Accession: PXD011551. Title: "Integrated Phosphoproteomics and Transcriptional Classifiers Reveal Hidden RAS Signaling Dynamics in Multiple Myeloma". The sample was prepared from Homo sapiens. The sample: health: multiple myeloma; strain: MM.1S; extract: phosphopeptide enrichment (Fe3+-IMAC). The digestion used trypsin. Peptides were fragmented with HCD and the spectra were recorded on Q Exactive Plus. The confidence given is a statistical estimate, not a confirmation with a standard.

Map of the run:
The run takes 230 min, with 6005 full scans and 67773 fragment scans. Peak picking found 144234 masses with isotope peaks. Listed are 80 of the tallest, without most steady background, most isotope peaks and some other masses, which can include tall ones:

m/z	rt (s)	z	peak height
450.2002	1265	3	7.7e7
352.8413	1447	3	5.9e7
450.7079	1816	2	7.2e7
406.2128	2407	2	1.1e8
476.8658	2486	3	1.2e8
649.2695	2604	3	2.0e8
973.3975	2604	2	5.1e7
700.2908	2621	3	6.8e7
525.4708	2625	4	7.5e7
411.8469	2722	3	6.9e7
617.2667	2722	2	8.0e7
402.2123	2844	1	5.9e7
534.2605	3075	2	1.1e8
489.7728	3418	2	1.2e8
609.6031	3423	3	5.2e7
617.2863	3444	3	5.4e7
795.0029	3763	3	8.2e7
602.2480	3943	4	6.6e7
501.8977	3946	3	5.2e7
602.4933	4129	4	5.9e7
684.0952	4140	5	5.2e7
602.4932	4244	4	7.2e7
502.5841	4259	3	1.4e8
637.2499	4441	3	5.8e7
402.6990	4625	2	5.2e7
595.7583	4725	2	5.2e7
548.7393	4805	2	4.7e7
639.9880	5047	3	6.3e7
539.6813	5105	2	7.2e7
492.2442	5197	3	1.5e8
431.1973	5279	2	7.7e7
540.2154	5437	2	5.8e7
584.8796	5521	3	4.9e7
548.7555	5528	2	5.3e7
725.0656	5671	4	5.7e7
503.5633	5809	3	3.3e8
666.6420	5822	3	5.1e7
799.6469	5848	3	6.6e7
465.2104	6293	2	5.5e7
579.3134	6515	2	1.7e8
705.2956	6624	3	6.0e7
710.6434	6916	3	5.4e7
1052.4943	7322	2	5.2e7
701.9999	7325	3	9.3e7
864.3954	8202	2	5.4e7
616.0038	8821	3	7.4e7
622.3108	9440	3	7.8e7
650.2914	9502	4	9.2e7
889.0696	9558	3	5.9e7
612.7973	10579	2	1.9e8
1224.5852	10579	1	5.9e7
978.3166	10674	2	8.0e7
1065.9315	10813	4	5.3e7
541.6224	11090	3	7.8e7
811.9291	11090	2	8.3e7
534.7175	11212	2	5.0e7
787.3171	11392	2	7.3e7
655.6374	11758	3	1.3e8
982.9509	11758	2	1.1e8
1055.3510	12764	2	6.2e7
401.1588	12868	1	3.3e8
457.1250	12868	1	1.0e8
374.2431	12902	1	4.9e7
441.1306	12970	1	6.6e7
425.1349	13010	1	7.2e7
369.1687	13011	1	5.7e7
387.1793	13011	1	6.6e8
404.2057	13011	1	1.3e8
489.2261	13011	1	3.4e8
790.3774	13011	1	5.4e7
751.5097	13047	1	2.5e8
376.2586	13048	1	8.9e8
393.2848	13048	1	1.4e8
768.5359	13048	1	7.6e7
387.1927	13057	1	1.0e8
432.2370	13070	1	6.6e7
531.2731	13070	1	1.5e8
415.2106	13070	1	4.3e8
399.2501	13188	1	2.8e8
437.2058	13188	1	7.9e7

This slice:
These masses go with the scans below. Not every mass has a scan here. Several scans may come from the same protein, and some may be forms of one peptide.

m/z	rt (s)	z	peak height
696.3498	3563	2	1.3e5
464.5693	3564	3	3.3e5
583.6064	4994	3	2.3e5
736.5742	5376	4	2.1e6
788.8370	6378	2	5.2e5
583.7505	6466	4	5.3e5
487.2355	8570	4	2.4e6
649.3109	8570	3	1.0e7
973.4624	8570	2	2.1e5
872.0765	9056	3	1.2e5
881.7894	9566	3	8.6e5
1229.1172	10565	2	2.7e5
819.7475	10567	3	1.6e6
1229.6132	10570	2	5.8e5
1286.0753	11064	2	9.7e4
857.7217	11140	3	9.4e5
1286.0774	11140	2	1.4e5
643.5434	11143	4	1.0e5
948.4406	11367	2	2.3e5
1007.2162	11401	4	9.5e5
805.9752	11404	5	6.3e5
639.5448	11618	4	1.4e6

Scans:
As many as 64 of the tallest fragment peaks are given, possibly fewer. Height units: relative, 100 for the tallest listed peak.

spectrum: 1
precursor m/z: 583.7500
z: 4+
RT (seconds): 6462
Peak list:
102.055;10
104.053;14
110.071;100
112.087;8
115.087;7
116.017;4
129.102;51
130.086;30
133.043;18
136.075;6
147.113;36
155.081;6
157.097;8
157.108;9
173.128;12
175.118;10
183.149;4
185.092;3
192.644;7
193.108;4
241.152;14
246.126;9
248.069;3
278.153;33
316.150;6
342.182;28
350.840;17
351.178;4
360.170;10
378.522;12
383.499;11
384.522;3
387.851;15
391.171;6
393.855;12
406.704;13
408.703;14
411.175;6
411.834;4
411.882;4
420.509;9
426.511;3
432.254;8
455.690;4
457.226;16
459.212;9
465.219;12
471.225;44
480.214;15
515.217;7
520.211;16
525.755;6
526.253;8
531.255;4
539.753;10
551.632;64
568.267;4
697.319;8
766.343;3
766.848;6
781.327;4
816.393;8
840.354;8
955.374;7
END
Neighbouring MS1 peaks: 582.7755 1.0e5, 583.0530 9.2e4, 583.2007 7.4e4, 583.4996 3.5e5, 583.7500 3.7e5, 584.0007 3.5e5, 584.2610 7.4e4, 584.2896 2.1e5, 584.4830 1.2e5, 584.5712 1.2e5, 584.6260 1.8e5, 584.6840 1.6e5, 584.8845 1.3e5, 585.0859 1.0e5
Putative IDs:
1) RRVS[Phospho]SDEEHTVDSC[Carbamidomethyl]ISDMK via the M+1 peak: 90%
2) RRVSS[Phospho]DEEHTVDSC[Carbamidomethyl]ISDMK via the M+1 peak: 10%
The fragments leave the site open.
Protein: Ubiquitin carboxyl-terminal hydrolase 34 (USP34, Q70CQ2)
Peak assignments, taking the likeliest candidate: Imm-E (102.055), Imm-M (104.053), Imm-H (110.071), Imm-R-17 (112.087), y1-18 (129.102), y1-17 (130.086), Imm-C(cam) (133.043), y1 (147.113), b2(2+) (157.108), b4-98(2+) (241.152), int SC[Carbamidomethyl] (248.069), y2 (278.153), int TVD (316.150), b6-98(2+) (342.182), b6(2+) (391.171), b7-98(2+) (406.704), b10(3+) (426.511), b7(2+) (455.690), b8-98(2+) (471.225), y4 (480.214), b8(2+) (520.211), b9-98(2+) (539.753), b12-98(2+) (697.319), b6 (781.327), y7 (840.354), y8 (955.374)

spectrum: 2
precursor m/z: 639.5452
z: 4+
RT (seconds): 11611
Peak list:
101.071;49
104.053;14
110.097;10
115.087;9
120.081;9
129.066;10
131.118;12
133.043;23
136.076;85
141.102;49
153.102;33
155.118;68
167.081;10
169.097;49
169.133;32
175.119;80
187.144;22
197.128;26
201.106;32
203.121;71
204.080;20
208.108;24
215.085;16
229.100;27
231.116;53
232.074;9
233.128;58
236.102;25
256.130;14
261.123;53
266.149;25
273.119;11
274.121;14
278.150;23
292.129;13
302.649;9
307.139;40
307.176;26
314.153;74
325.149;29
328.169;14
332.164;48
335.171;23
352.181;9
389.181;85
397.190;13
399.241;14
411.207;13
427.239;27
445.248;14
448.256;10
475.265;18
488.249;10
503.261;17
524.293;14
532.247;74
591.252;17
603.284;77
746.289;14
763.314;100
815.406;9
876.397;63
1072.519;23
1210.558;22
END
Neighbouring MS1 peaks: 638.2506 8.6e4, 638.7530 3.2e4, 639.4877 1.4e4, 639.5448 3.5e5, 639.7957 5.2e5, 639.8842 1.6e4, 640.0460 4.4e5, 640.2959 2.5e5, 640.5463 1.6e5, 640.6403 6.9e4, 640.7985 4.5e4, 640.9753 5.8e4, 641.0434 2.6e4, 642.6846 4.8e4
Putative IDs:
1) VMTIPYQPMPASS[Phospho]PVIC[Carbamidomethyl]AGGQDR: 65%
2) VMTIPYQPMPAS[Phospho]SPVIC[Carbamidomethyl]AGGQDR: 20%
3) other: 15%
The fragments leave the site open.
Protein: Poly(rC)-binding protein 1 (PCBP1, Q15365)
Peak assignments, taking the likeliest candidate: Imm-Q (101.071), Imm-M (104.053), int AG (129.066), Imm-C(cam) (133.043), Imm-Y (136.076), int PA-28 (141.102), int PA (169.097), int PV-28 (169.133), y1 (175.119), int PV (197.128), int PM-28 (201.106), a2 (203.121), int C[Carbamidomethyl]A-28 (204.080), int PM (229.100), b2 (231.116), int C[Carbamidomethyl]A (232.074), int PY-28 (233.128), int PAS (256.130), int PY (261.123), y2-17 (273.119), int IC[Carbamidomethyl] (274.121), int YQ (292.129), b3-18 (314.153), b3 (332.164), int PYQ (389.181), int PMPA (397.190), b4-18 (427.239), b4 (445.248), b5-18 (524.293), y5 (532.247), y6 (603.284), y7-17 (746.289), y7 (763.314), b7-18 (815.406), y8 (876.397), y10 (1072.519)

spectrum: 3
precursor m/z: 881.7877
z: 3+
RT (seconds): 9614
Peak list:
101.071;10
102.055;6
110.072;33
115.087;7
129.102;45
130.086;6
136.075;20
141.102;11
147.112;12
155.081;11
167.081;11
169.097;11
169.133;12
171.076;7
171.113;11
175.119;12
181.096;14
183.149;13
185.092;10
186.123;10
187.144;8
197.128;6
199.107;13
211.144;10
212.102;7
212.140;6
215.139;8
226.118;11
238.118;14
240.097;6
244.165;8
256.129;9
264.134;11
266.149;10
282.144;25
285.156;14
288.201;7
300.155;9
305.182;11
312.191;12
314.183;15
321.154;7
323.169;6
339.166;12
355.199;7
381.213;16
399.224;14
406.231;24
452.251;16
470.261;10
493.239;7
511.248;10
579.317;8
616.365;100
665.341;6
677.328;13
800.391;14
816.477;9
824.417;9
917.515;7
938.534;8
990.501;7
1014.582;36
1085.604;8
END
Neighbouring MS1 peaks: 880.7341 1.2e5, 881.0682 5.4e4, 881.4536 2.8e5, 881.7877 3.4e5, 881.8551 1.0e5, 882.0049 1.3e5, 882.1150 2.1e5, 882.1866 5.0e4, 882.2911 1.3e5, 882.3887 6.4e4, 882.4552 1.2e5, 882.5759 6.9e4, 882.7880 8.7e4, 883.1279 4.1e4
Putative IDs:
1) GKGAPPAGTSPS[Phospho]PGTTLAPTTVPITSAK via the M+1 peak: 55%
2) GKGAPPAGTSPSPGTT[Phospho]LAPTTVPITSAK via the M+1 peak: 10%
3) GKGAPPAGTS[Phospho]PSPGTTLAPTTVPITSAK via the M+1 peak: 10%
4) GKGAPPAGTSPSPGT[Phospho]TLAPTTVPITSAK via the M+1 peak: 5%
5) other: 20%
The fragments leave the site open.
Protein: Beta-crystallin B1 (CRYBB1, P53674)
Peak assignments, taking the likeliest candidate: y1-18 (129.102), y1-17 (130.086), y1 (147.112), b2-17 (169.097), b2 (186.123), b3-17 (226.118), int PGT-18 (238.118), int PGT (256.129), int APP (266.149), int PTT-18 (282.144), int PTT (300.155), y3 (305.182), int PIT (312.191), b4 (314.183), int GAPP (323.169), int PTTV (399.224), y4 (406.231), int PGTTL (470.261), int PPAGTS (511.248), b7 (579.317), y6 (616.365), y8 (816.477), b10 (824.417), y9 (917.515), b12-98 (990.501), y10 (1014.582), y11 (1085.604)

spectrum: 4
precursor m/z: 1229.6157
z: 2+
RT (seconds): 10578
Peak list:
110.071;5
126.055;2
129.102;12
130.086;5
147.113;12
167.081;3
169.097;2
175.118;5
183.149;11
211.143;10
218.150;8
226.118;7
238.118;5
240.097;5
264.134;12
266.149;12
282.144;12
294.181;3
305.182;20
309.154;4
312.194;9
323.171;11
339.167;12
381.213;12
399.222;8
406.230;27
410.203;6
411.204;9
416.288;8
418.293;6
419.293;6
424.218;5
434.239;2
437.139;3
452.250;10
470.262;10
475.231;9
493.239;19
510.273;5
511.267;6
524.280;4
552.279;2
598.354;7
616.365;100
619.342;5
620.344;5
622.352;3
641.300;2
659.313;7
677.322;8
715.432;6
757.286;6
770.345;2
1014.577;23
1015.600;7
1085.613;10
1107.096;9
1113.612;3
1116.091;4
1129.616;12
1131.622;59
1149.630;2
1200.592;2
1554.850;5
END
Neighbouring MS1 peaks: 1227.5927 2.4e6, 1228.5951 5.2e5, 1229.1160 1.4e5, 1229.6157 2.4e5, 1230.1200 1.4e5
Putative IDs:
1) GAPPAGTS[Phospho]PSPGTTLAPTTVPITSAK via the M+1 peak: 55%
2) GAPPAGTSPS[Phospho]PGTTLAPTTVPITSAK via the M+1 peak: 30%
3) GAPPAGTSPSPGTT[Phospho]LAPTTVPITSAK via the M+1 peak: 5%
The fragments leave the site open.
Protein: Beta-crystallin B1 (CRYBB1, P53674)
Peak assignments, taking the likeliest candidate: y1-18 (129.102), y1-17 (130.086), y1 (147.113), y2 (218.150), b3 (226.118), int PSP-18 (264.134), int APP (266.149), int PSP (282.144), int PIT-18 (294.181), y3 (305.182), int PIT (312.194), b4 (323.171), int PSPG (339.167), int PTTV (399.222), y4 (406.230), int PPAGT (424.218), int PGTTL (470.262), a7 (524.280), b7 (552.279), y6-18 (598.354), y6 (616.365), y7 (715.432), y10 (1014.577), y11 (1085.613), y24-98(2+) (1116.091), y25(2+) (1200.592), y16 (1554.850)

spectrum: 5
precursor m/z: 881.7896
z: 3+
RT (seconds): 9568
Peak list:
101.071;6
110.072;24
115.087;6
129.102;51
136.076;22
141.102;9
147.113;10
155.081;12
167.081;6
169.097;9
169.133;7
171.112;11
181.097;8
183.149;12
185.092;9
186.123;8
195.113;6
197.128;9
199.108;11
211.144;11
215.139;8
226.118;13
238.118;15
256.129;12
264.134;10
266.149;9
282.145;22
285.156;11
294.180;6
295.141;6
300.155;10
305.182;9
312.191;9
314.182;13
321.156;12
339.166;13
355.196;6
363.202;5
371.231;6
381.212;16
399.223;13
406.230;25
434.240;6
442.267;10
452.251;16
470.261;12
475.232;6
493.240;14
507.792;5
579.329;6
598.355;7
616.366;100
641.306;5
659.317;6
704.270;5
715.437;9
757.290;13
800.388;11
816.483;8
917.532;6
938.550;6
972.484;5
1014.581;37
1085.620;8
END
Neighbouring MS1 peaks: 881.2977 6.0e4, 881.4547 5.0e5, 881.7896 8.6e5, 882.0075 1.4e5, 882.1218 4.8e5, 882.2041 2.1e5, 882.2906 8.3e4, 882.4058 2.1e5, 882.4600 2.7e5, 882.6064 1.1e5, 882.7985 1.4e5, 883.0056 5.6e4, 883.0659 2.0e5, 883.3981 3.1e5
Putative IDs:
1) GKGAPPAGTS[Phospho]PSPGTTLAPTTVPITSAK via the M+1 peak: 40%
2) GKGAPPAGTSPS[Phospho]PGTTLAPTTVPITSAK via the M+1 peak: 30%
3) GKGAPPAGT[Phospho]SPSPGTTLAPTTVPITSAK via the M+1 peak: 10%
4) GKGAPPAGTSPSPGTT[Phospho]LAPTTVPITSAK via the M+1 peak: 5%
5) other: 15%
The fragments leave the site open.
Protein: Beta-crystallin B1 (CRYBB1, P53674)
Peak assignments, taking the likeliest candidate: y1-18 (129.102), y1 (147.113), b2-17 (169.097), b2 (186.123), b3-17 (226.118), int PGT-18 (238.118), int PGT (256.129), int PSP-18 (264.134), int APP (266.149), int PSP (282.145), int PIT-18 (294.180), int PTT (300.155), y3 (305.182), int PIT (312.191), b4 (314.182), int PSPG (339.166), int PTTV (399.223), y4 (406.230), int PGTTL (470.261), y10(2+) (507.792), b7 (579.329), y6-18 (598.355), y6 (616.366), y7 (715.437), y8 (816.483), y9 (917.532), y10 (1014.581), y11 (1085.620)

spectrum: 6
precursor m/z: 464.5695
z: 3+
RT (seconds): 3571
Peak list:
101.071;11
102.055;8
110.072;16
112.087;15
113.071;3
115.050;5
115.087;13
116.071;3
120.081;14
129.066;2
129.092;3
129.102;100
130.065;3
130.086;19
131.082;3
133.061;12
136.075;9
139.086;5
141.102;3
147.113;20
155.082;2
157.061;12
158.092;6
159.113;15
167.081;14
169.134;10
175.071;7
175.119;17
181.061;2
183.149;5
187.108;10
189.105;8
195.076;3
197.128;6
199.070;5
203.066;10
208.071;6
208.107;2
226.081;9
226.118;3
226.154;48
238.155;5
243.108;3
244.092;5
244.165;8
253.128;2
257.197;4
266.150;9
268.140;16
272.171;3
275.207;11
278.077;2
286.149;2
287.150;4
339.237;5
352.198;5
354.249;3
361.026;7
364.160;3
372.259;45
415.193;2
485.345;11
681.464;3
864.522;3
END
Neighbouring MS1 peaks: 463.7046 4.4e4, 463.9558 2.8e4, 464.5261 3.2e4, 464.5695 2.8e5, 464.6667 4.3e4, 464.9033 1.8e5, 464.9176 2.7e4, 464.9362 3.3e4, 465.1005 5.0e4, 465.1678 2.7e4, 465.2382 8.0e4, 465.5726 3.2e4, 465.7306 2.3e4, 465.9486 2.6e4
Putative IDs:
1) VSDQNS[Phospho]PVLPKK: 98%
Protein: Ubiquitin carboxyl-terminal hydrolase 24 (USP24, Q9UPU5)
Peak assignments: Imm-Q (101.071), y1-18 (129.102), y1-17 (130.086), y1 (147.113), a2 (159.113), b2 (187.108), y2-18 (257.197), y2 (275.207), int LPK (339.237), y3-18 (354.249), y3 (372.259), y4 (485.345), y6 (681.464), y8-98 (864.522)

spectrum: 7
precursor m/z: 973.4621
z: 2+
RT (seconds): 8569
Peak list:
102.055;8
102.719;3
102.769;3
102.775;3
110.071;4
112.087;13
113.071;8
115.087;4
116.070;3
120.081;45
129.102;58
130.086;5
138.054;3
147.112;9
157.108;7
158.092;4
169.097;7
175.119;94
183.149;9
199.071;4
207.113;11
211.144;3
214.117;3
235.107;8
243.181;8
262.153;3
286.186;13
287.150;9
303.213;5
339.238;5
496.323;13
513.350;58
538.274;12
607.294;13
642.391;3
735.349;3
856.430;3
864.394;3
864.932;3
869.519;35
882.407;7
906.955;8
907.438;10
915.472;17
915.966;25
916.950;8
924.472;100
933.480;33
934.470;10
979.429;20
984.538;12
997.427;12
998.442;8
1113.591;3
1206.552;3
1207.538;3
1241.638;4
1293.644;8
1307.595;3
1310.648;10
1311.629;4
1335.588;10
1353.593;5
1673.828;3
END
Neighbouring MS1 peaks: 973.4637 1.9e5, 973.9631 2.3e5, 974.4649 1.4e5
Putative IDs:
1) FSFRS[Phospho]QEDLNEPIKR: 99%
Protein: CLIP-associating protein 1 (CLASP1, Q7Z460)
Peak assignments: Imm-E (102.055), Imm-R-17 (112.087), Imm-F (120.081), y1-18 (157.108), y1-17 (158.092), y1 (175.119), int PI-28 (183.149), a2 (207.113), int PI (211.144), b2 (235.107), y2-17 (286.186), y2 (303.213), int PIK (339.238), y4-17 (496.323), y4 (513.350), b4 (538.274), b5-98 (607.294), y5 (642.391), b6-98 (735.349), b7-98 (864.394), y7 (869.519), prec-98(2+) (924.472), b8-98 (979.429), y8 (984.538), y9 (1113.591), b10-98 (1206.552), y10 (1241.638), b11-98 (1335.588), b14-98 (1673.828)

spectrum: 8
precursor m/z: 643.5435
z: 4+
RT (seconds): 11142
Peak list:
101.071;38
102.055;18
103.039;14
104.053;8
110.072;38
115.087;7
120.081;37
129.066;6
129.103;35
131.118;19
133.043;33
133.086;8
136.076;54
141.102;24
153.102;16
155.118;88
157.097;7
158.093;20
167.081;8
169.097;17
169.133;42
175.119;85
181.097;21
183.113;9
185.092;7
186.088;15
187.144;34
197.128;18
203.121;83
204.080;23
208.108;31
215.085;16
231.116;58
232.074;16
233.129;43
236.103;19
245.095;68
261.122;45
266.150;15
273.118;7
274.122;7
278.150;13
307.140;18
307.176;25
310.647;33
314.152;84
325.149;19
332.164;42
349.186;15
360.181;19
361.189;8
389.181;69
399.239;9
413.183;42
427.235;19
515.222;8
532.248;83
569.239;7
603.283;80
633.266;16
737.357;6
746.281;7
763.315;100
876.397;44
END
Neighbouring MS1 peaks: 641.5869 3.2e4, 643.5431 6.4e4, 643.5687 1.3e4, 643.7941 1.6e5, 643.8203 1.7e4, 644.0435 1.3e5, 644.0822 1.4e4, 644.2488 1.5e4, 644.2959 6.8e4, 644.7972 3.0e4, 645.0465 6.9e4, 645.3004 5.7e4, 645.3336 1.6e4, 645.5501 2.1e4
Putative IDs:
1) VMTIPYQPM[Oxidation]PASS[Phospho]PVIC[Carbamidomethyl]AGGQDR: 60%
2) VMTIPYQPM[Oxidation]PAS[Phospho]SPVIC[Carbamidomethyl]AGGQDR: 25%
3) VMTIPY[Phospho]QPM[Oxidation]PASSPVIC[Carbamidomethyl]AGGQDR: 5%
The fragments leave the site open.
Protein: Poly(rC)-binding protein 1 (PCBP1, Q15365)
Peak assignments, taking the likeliest candidate: Imm-Q (101.071), Imm-M (104.053), int AG (129.066), Imm-C(cam) (133.043), Imm-Y (136.076), int PA-28 (141.102), y1-17 (158.093), int PA (169.097), int PV-28 (169.133), y1 (175.119), int GQ (186.088), int PV (197.128), a2 (203.121), int C[Carbamidomethyl]A-28 (204.080), b2 (231.116), int C[Carbamidomethyl]A (232.074), int PY-28 (233.129), int PM[Oxidation] (245.095), int PY (261.122), y2-17 (273.118), int IC[Carbamidomethyl] (274.122), b3-18 (314.152), b3 (332.164), int PYQ (389.181), int PM[Oxidation]PA (413.183), b4-18 (427.235), y5-17 (515.222), y5 (532.248), y6 (603.283), int PYQPM[Oxidation] (633.266), y7-17 (746.281), y7 (763.315), y8 (876.397)

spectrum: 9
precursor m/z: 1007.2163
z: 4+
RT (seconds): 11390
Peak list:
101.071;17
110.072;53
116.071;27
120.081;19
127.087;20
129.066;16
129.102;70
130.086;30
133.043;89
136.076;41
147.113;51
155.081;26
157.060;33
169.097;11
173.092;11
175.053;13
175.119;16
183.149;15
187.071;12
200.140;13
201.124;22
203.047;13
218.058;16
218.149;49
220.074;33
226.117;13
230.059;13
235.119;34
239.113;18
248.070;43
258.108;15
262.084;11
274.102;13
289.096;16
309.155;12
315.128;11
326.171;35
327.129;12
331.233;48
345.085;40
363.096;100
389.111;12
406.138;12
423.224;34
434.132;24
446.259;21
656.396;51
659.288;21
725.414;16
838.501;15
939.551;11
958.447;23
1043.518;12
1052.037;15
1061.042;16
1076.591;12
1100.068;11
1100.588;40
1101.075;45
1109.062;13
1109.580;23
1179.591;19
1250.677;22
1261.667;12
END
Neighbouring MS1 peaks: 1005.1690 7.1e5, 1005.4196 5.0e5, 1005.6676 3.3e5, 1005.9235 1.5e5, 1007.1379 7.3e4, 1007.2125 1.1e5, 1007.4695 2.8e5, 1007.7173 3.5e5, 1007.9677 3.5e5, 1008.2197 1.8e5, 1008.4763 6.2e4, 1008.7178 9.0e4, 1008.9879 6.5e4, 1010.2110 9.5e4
Putative IDs:
1) C[Carbamidomethyl]SDAAGYPHATHDLEGPPLDAYSIQGQHTIS[Phospho]PLDLAK: 90%
Protein: Poly(rC)-binding protein 1 (PCBP1, Q15365)
Peak assignments: Imm-Q (101.071), Imm-H (110.072), int GP-28 (127.087), int AG (129.066), y1-18 (129.102), y1-17 (130.086), a1 (133.043), Imm-Y (136.076), y1 (147.113), int GP (155.081), int AT (173.092), int DA (187.071), y2-18 (200.140), y2-17 (201.124), y2 (218.149), a2 (220.074), b2-18 (230.059), int PH (235.119), int TH (239.113), b2 (248.070), int DAA (258.108), int SDA (274.102), int DAAG (315.128), int PLD (326.171), y3 (331.233), b3-18 (345.085), b3 (363.096), a4 (406.138), int PPLD (423.224), b4 (434.132), y4 (446.259), y6 (656.396), int PHATHD (659.288), y7-98 (725.414), y8-98 (838.501), y9-98 (939.551)

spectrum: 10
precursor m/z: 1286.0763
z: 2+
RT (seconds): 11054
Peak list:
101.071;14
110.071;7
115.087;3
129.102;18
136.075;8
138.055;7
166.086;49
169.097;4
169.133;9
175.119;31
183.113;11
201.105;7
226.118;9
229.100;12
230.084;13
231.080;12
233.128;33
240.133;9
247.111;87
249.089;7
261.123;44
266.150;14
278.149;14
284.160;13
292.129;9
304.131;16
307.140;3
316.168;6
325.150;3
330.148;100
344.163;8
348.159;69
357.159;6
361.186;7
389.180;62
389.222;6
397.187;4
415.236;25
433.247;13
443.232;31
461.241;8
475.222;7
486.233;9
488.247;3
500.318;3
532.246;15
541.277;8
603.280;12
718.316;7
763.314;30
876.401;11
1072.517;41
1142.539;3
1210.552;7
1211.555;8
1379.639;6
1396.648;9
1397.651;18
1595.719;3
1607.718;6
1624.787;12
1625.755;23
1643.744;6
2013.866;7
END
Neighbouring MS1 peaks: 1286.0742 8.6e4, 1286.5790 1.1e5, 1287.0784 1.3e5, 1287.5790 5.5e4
Putative IDs:
1) VM[Oxidation]TIPYQPMPASS[Phospho]PVIC[Carbamidomethyl]AGGQDR: 55%
2) VM[Oxidation]TIPY[Phospho]QPMPASSPVIC[Carbamidomethyl]AGGQDR: 35%
3) VM[Oxidation]TIPYQPMPAS[Phospho]SPVIC[Carbamidomethyl]AGGQDR: 10%
The fragments leave the site open.
Protein: Poly(rC)-binding protein 1 (PCBP1, Q15365)
Peak assignments, taking the likeliest candidate: Imm-Q (101.071), Imm-Y (136.075), int PA (169.097), y1 (175.119), b2-64 (183.113), int QP (226.118), b2-18 (229.100), int M[Oxidation]T-18 (231.080), int PY-28 (233.128), b2 (247.111), int M[Oxidation]T (249.089), int PY (261.123), b3-64 (284.160), int YQ (292.129), b3-18 (330.148), b3 (348.159), int QPM (357.159), int PYQ (389.180), int PMPA (397.187), a4 (433.247), b4-18 (443.232), b4 (461.241), y4 (475.222), int PYQP (486.233), y5 (532.246), int PVIC[Carbamidomethyl]A (541.277), y6 (603.280), y7 (763.314), y8 (876.401), y10 (1072.517), y14-98 (1396.648), y18 (2013.866)

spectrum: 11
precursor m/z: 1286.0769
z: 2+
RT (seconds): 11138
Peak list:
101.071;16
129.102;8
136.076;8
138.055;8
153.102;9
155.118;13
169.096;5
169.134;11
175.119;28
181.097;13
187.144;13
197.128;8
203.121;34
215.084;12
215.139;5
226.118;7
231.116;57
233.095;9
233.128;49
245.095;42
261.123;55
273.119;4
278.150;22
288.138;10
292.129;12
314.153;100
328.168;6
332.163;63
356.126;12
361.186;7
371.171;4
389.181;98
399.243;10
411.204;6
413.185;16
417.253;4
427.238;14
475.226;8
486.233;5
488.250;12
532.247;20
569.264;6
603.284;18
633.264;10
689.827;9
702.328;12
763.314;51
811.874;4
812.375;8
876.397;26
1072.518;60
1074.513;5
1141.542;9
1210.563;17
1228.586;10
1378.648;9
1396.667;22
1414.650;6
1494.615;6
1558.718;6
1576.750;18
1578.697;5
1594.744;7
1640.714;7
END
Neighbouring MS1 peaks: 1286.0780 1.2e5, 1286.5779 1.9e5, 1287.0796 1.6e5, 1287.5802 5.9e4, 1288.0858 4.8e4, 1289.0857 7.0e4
Putative IDs:
1) VMTIPYQPM[Oxidation]PASS[Phospho]PVIC[Carbamidomethyl]AGGQDR: 95%
Protein: Poly(rC)-binding protein 1 (PCBP1, Q15365)
Peak assignments: Imm-Q (101.071), Imm-Y (136.076), int PA (169.096), int PV-28 (169.134), y1 (175.119), int TI-28 (187.144), int PV (197.128), a2 (203.121), int MT-18 (215.084), int TI (215.139), int QP (226.118), b2 (231.116), int MT (233.095), int PY-28 (233.128), int PM[Oxidation] (245.095), int PY (261.123), y2-17 (273.119), int YQ (292.129), b3-18 (314.153), b3 (332.163), int PYQ (389.181), int PM[Oxidation]PA (413.185), b4-18 (427.238), y4 (475.226), int PYQP (486.233), y5 (532.247), y6 (603.284), y7 (763.314), y8 (876.397), y10 (1072.518), y11-98 (1141.542), y14-98 (1396.667)

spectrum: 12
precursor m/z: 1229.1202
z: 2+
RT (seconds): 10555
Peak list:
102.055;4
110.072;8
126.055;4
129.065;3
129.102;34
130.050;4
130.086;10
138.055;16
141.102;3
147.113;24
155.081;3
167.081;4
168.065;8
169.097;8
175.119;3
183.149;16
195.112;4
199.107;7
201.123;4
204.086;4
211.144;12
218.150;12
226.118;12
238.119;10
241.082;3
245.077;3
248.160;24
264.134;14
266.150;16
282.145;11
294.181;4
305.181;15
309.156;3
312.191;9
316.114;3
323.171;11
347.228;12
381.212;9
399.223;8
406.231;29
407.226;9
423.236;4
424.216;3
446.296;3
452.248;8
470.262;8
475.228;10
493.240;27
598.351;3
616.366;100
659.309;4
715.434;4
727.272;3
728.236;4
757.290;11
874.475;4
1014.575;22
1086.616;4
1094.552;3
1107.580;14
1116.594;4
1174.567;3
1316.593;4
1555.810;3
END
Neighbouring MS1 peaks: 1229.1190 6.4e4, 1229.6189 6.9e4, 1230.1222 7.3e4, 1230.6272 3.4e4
Putative IDs:
1) GAPPAGTSPSPGTT[Phospho]LAPTTVPITSAK: 25%
2) GAPPAGTS[Phospho]PSPGTTLAPTTVPITSAK: 15%
3) GAPPAGTSPS[Phospho]PGTTLAPTTVPITSAK: 15%
4) GAPPAGTSPSPGT[Phospho]TLAPTTVPITSAK: 10%
5) other: 35%
The fragments leave the site open.
Protein: Beta-crystallin B1 (CRYBB1, P53674), if the peptide is right
Peak assignments, taking the likeliest candidate: b2 (129.065), y1-18 (129.102), y1-17 (130.086), y1 (147.113), y2-17 (201.123), y2 (218.150), b3 (226.118), int PSP-18 (264.134), int APP (266.150), int PSP (282.145), int PIT-18 (294.181), y3 (305.181), int PIT (312.191), b4 (323.171), int PTTV (399.223), y4 (406.231), int PPAGT (424.216), int PITSA (470.262), y6-18 (598.351), y6 (616.366), y7 (715.434), y10 (1014.575)

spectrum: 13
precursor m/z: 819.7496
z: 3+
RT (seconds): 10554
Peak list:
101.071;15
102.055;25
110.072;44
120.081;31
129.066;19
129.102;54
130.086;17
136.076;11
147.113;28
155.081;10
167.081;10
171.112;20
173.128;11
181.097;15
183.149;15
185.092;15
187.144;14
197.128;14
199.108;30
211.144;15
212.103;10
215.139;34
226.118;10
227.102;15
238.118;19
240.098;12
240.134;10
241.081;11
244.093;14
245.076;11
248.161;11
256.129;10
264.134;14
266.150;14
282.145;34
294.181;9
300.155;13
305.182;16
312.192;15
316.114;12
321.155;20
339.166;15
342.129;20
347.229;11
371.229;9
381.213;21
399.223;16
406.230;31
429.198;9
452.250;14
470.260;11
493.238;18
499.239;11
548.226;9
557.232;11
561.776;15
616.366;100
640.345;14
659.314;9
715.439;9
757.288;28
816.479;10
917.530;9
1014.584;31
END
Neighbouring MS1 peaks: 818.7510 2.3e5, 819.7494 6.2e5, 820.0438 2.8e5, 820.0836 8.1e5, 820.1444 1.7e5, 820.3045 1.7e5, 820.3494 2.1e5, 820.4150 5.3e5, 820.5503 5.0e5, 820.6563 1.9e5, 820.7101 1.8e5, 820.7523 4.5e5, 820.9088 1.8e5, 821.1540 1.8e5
Putative IDs:
1) GAPPAGTSPS[Phospho]PGTTLAPTTVPITSAK: 35%
2) GAPPAGTS[Phospho]PSPGTTLAPTTVPITSAK: 35%
3) GAPPAGTSPSPGTT[Phospho]LAPTTVPITSAK: 10%
4) GAPPAGT[Phospho]SPSPGTTLAPTTVPITSAK: 5%
5) other: 15%
The fragments leave the site open.
Protein: Beta-crystallin B1 (CRYBB1, P53674)
Peak assignments, taking the likeliest candidate: a2 (101.071), b2 (129.066), y1-18 (129.102), y1-17 (130.086), y1 (147.113), b3 (226.118), int PGT-18 (238.118), int PGT (256.129), int APP (266.150), int PTT-18 (282.145), int PIT-18 (294.181), int PTT (300.155), y3 (305.182), int PIT (312.192), int PTTV (399.223), y4 (406.230), int PGTTL (470.260), y6 (616.366), y7 (715.439), y8 (816.479), y9 (917.530), y10 (1014.584)

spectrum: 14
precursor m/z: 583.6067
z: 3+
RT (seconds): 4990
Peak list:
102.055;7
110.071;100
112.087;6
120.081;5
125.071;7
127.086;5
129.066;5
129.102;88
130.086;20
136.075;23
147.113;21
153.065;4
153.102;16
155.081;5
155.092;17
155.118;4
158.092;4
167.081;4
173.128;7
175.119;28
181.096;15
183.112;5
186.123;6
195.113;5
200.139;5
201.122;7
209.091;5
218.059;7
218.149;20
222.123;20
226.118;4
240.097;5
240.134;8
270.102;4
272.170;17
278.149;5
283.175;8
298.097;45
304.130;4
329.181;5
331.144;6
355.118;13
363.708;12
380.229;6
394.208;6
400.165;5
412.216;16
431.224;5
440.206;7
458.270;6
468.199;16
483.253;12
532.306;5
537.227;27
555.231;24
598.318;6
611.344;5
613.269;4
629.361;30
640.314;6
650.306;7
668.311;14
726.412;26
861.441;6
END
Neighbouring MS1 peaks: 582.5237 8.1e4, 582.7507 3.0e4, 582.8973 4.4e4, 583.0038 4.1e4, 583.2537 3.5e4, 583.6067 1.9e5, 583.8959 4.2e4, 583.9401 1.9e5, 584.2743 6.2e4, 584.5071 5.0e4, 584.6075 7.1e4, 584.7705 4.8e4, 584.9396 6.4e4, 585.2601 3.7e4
Putative IDs:
1) HC[Carbamidomethyl]GLSLSST[Phospho]PPGKEAK: 45%
2) HC[Carbamidomethyl]GLSLS[Phospho]STPPGKEAK: 30%
3) HC[Carbamidomethyl]GLSLSS[Phospho]TPPGKEAK: 25%
The fragments leave the site open.
Protein: Centromere protein U (CENPU, Q71F23)
Peak assignments, taking the likeliest candidate: Imm-E (102.055), Imm-H (110.071), int PG-28 (127.086), y1-18 (129.102), y1-17 (130.086), y1 (147.113), int PG (155.081), int GK (186.123), int PP (195.113), y2-18 (200.139), y2-17 (201.122), int C[Carbamidomethyl]G (218.059), y2 (218.149), a2 (270.102), int PGK (283.175), b2 (298.097), y3-18 (329.181), int C[Carbamidomethyl]GL (331.144), b3 (355.118), y7(2+) (363.708), int PPGK (380.229), int PGKE (412.216), a4 (440.206), b4 (468.199), int PGKEA (483.253), y5 (532.306), b5-18 (537.227), b5 (555.231), y6-18 (611.344), y6 (629.361), b6-18 (650.306), b6 (668.311), y7 (726.412)

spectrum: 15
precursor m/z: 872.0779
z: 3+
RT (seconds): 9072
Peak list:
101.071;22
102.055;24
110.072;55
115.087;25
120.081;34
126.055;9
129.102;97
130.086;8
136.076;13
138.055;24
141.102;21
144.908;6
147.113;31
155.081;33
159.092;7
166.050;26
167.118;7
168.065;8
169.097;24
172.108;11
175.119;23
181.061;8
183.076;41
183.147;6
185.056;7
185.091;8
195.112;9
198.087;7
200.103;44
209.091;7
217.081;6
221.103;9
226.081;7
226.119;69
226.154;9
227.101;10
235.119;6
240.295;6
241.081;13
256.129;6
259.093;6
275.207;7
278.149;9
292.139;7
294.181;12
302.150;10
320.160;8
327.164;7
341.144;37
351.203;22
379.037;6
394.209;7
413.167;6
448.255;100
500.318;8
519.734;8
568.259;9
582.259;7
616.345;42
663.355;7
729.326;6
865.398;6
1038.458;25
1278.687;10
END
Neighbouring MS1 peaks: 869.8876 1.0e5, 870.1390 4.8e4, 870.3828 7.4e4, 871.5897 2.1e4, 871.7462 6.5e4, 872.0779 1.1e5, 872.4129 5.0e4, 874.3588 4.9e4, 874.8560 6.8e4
Putative IDs:
1) AQPQDSATFAHT[Phospho]PPPAQATPAPGFK via the M+1 peak: 40%
2) AQPQDSATFAHTPPPAQAT[Phospho]PAPGFK via the M+1 peak: 35%
3) AQPQDS[Phospho]ATFAHTPPPAQATPAPGFK via the M+1 peak: 10%
4) other: 15%
The fragments leave the site open.
Protein: Histone-lysine N-methyltransferase SETD1B (SETD1B, Q9UPS6)
Peak assignments, taking the likeliest candidate: Imm-Q (101.071), Imm-H (110.072), Imm-F (120.081), y1-18 (129.102), y1-17 (130.086), y1 (147.113), a2 (172.108), b2-17 (183.076), b2 (200.103), int APG (226.119), y2 (294.181), int PGF (302.150), int ATF (320.160), int PQD (341.144), y3 (351.203), int PPAQ (394.209), y4 (448.255), y6 (616.345), y13 (1278.687)

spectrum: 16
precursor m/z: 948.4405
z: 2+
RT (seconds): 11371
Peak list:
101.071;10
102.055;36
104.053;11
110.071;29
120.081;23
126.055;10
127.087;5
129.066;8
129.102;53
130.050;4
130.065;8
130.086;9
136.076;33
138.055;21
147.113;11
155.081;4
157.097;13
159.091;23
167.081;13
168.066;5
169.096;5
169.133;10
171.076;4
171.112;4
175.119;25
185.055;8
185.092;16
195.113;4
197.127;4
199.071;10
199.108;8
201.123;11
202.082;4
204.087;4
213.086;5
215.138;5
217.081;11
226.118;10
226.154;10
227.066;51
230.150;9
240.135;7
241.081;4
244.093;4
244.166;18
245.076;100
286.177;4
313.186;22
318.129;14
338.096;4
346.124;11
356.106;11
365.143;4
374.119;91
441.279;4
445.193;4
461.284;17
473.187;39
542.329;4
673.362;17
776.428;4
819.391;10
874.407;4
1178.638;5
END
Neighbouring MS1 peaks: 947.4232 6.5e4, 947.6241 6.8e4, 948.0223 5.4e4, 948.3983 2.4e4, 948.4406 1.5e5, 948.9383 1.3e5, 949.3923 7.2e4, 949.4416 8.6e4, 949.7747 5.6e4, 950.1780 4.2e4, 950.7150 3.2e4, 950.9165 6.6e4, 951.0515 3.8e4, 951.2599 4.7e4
Putative IDs:
1) [Acetyl]-SDEVFSTTLAYTKS[Phospho]PK: 98%
Protein: Microtubule-associated protein 9 (MAP9, Q49MG5)
Peak assignments: a1 (102.055), Imm-F (120.081), y1-18 (129.102), b1 (130.050), y1-17 (130.086), Imm-Y (136.076), y1 (147.113), int TL-18 (197.127), int TL (215.138), a2 (217.081), y2-18 (226.154), b2-18 (227.066), int TK (230.150), y2 (244.166), b2 (245.076), int TLA (286.177), y3-98 (313.186), a3 (346.124), b3-18 (356.106), b3 (374.119), y4-98 (441.279), a4 (445.193), b4 (473.187), y5-98 (542.329), y7-98 (776.428), y7 (874.407), y11-98 (1178.638)

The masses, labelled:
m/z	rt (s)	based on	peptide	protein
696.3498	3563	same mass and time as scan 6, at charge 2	VSDQNS[Phospho]PVLPKK	USP24
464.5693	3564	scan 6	VSDQNS[Phospho]PVLPKK	USP24
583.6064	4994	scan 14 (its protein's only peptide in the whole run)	HC[Carbamidomethyl]GLSLSST[Phospho]PPGKEAK (site uncertain)	CENPU (rests on one peptide)
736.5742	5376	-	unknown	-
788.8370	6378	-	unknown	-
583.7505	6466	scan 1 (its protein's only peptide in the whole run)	RRVS[Phospho]SDEEHTVDSC[Carbamidomethyl]ISDMK via the M+1 peak (site uncertain)	USP34 (rests on one peptide)
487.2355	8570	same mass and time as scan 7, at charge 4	FSFRS[Phospho]QEDLNEPIKR	CLASP1
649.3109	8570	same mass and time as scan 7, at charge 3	FSFRS[Phospho]QEDLNEPIKR	CLASP1
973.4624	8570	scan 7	FSFRS[Phospho]QEDLNEPIKR	CLASP1
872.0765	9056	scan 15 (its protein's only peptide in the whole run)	AQPQDSATFAHT[Phospho]PPPAQATPAPGFK via the M+1 peak (site uncertain)	SETD1B (rests on one peptide)
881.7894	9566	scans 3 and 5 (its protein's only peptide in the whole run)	GKGAPPAGTSPS[Phospho]PGTTLAPTTVPITSAK via the M+1 peak (site uncertain)	CRYBB1 (rests on one peptide)
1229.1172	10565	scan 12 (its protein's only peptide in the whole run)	GAPPAGTSPSPGTT[Phospho]LAPTTVPITSAK (only a guess)	CRYBB1, if the peptide is right (rests on one peptide)
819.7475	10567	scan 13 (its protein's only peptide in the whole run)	GAPPAGTSPS[Phospho]PGTTLAPTTVPITSAK (site uncertain)	CRYBB1 (rests on one peptide)
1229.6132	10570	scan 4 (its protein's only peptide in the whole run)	GAPPAGTS[Phospho]PSPGTTLAPTTVPITSAK via the M+1 peak (site uncertain)	CRYBB1 (rests on one peptide)
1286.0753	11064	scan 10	VM[Oxidation]TIPYQPMPASS[Phospho]PVIC[Carbamidomethyl]AGGQDR (site uncertain)	PCBP1
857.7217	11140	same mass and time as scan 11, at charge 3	VMTIPYQPM[Oxidation]PASS[Phospho]PVIC[Carbamidomethyl]AGGQDR	PCBP1
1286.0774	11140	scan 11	VMTIPYQPM[Oxidation]PASS[Phospho]PVIC[Carbamidomethyl]AGGQDR	PCBP1
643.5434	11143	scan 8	VMTIPYQPM[Oxidation]PASS[Phospho]PVIC[Carbamidomethyl]AGGQDR (site uncertain)	PCBP1
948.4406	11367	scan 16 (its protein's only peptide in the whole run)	[Acetyl]-SDEVFSTTLAYTKS[Phospho]PK	MAP9 (rests on one peptide)
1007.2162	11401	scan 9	C[Carbamidomethyl]SDAAGYPHATHDLEGPPLDAYSIQGQHTIS[Phospho]PLDLAK	PCBP1
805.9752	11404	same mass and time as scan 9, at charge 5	C[Carbamidomethyl]SDAAGYPHATHDLEGPPLDAYSIQGQHTIS[Phospho]PLDLAK	PCBP1
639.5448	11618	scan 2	VMTIPYQPMPASS[Phospho]PVIC[Carbamidomethyl]AGGQDR (site uncertain)	PCBP1

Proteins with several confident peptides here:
- Scans 2, 8, 9, 10 and 11: 2 peptides of Poly(rC)-binding protein 1 (PCBP1, Q15365). These scans cover residues 178-237 of its 356 residues.
- Scans 3, 4, 5 and 13: 2 peptides of Beta-crystallin B1 (CRYBB1, P53674). These scans cover residues 23-50 of its 252 residues. Scan 12 may belong here too.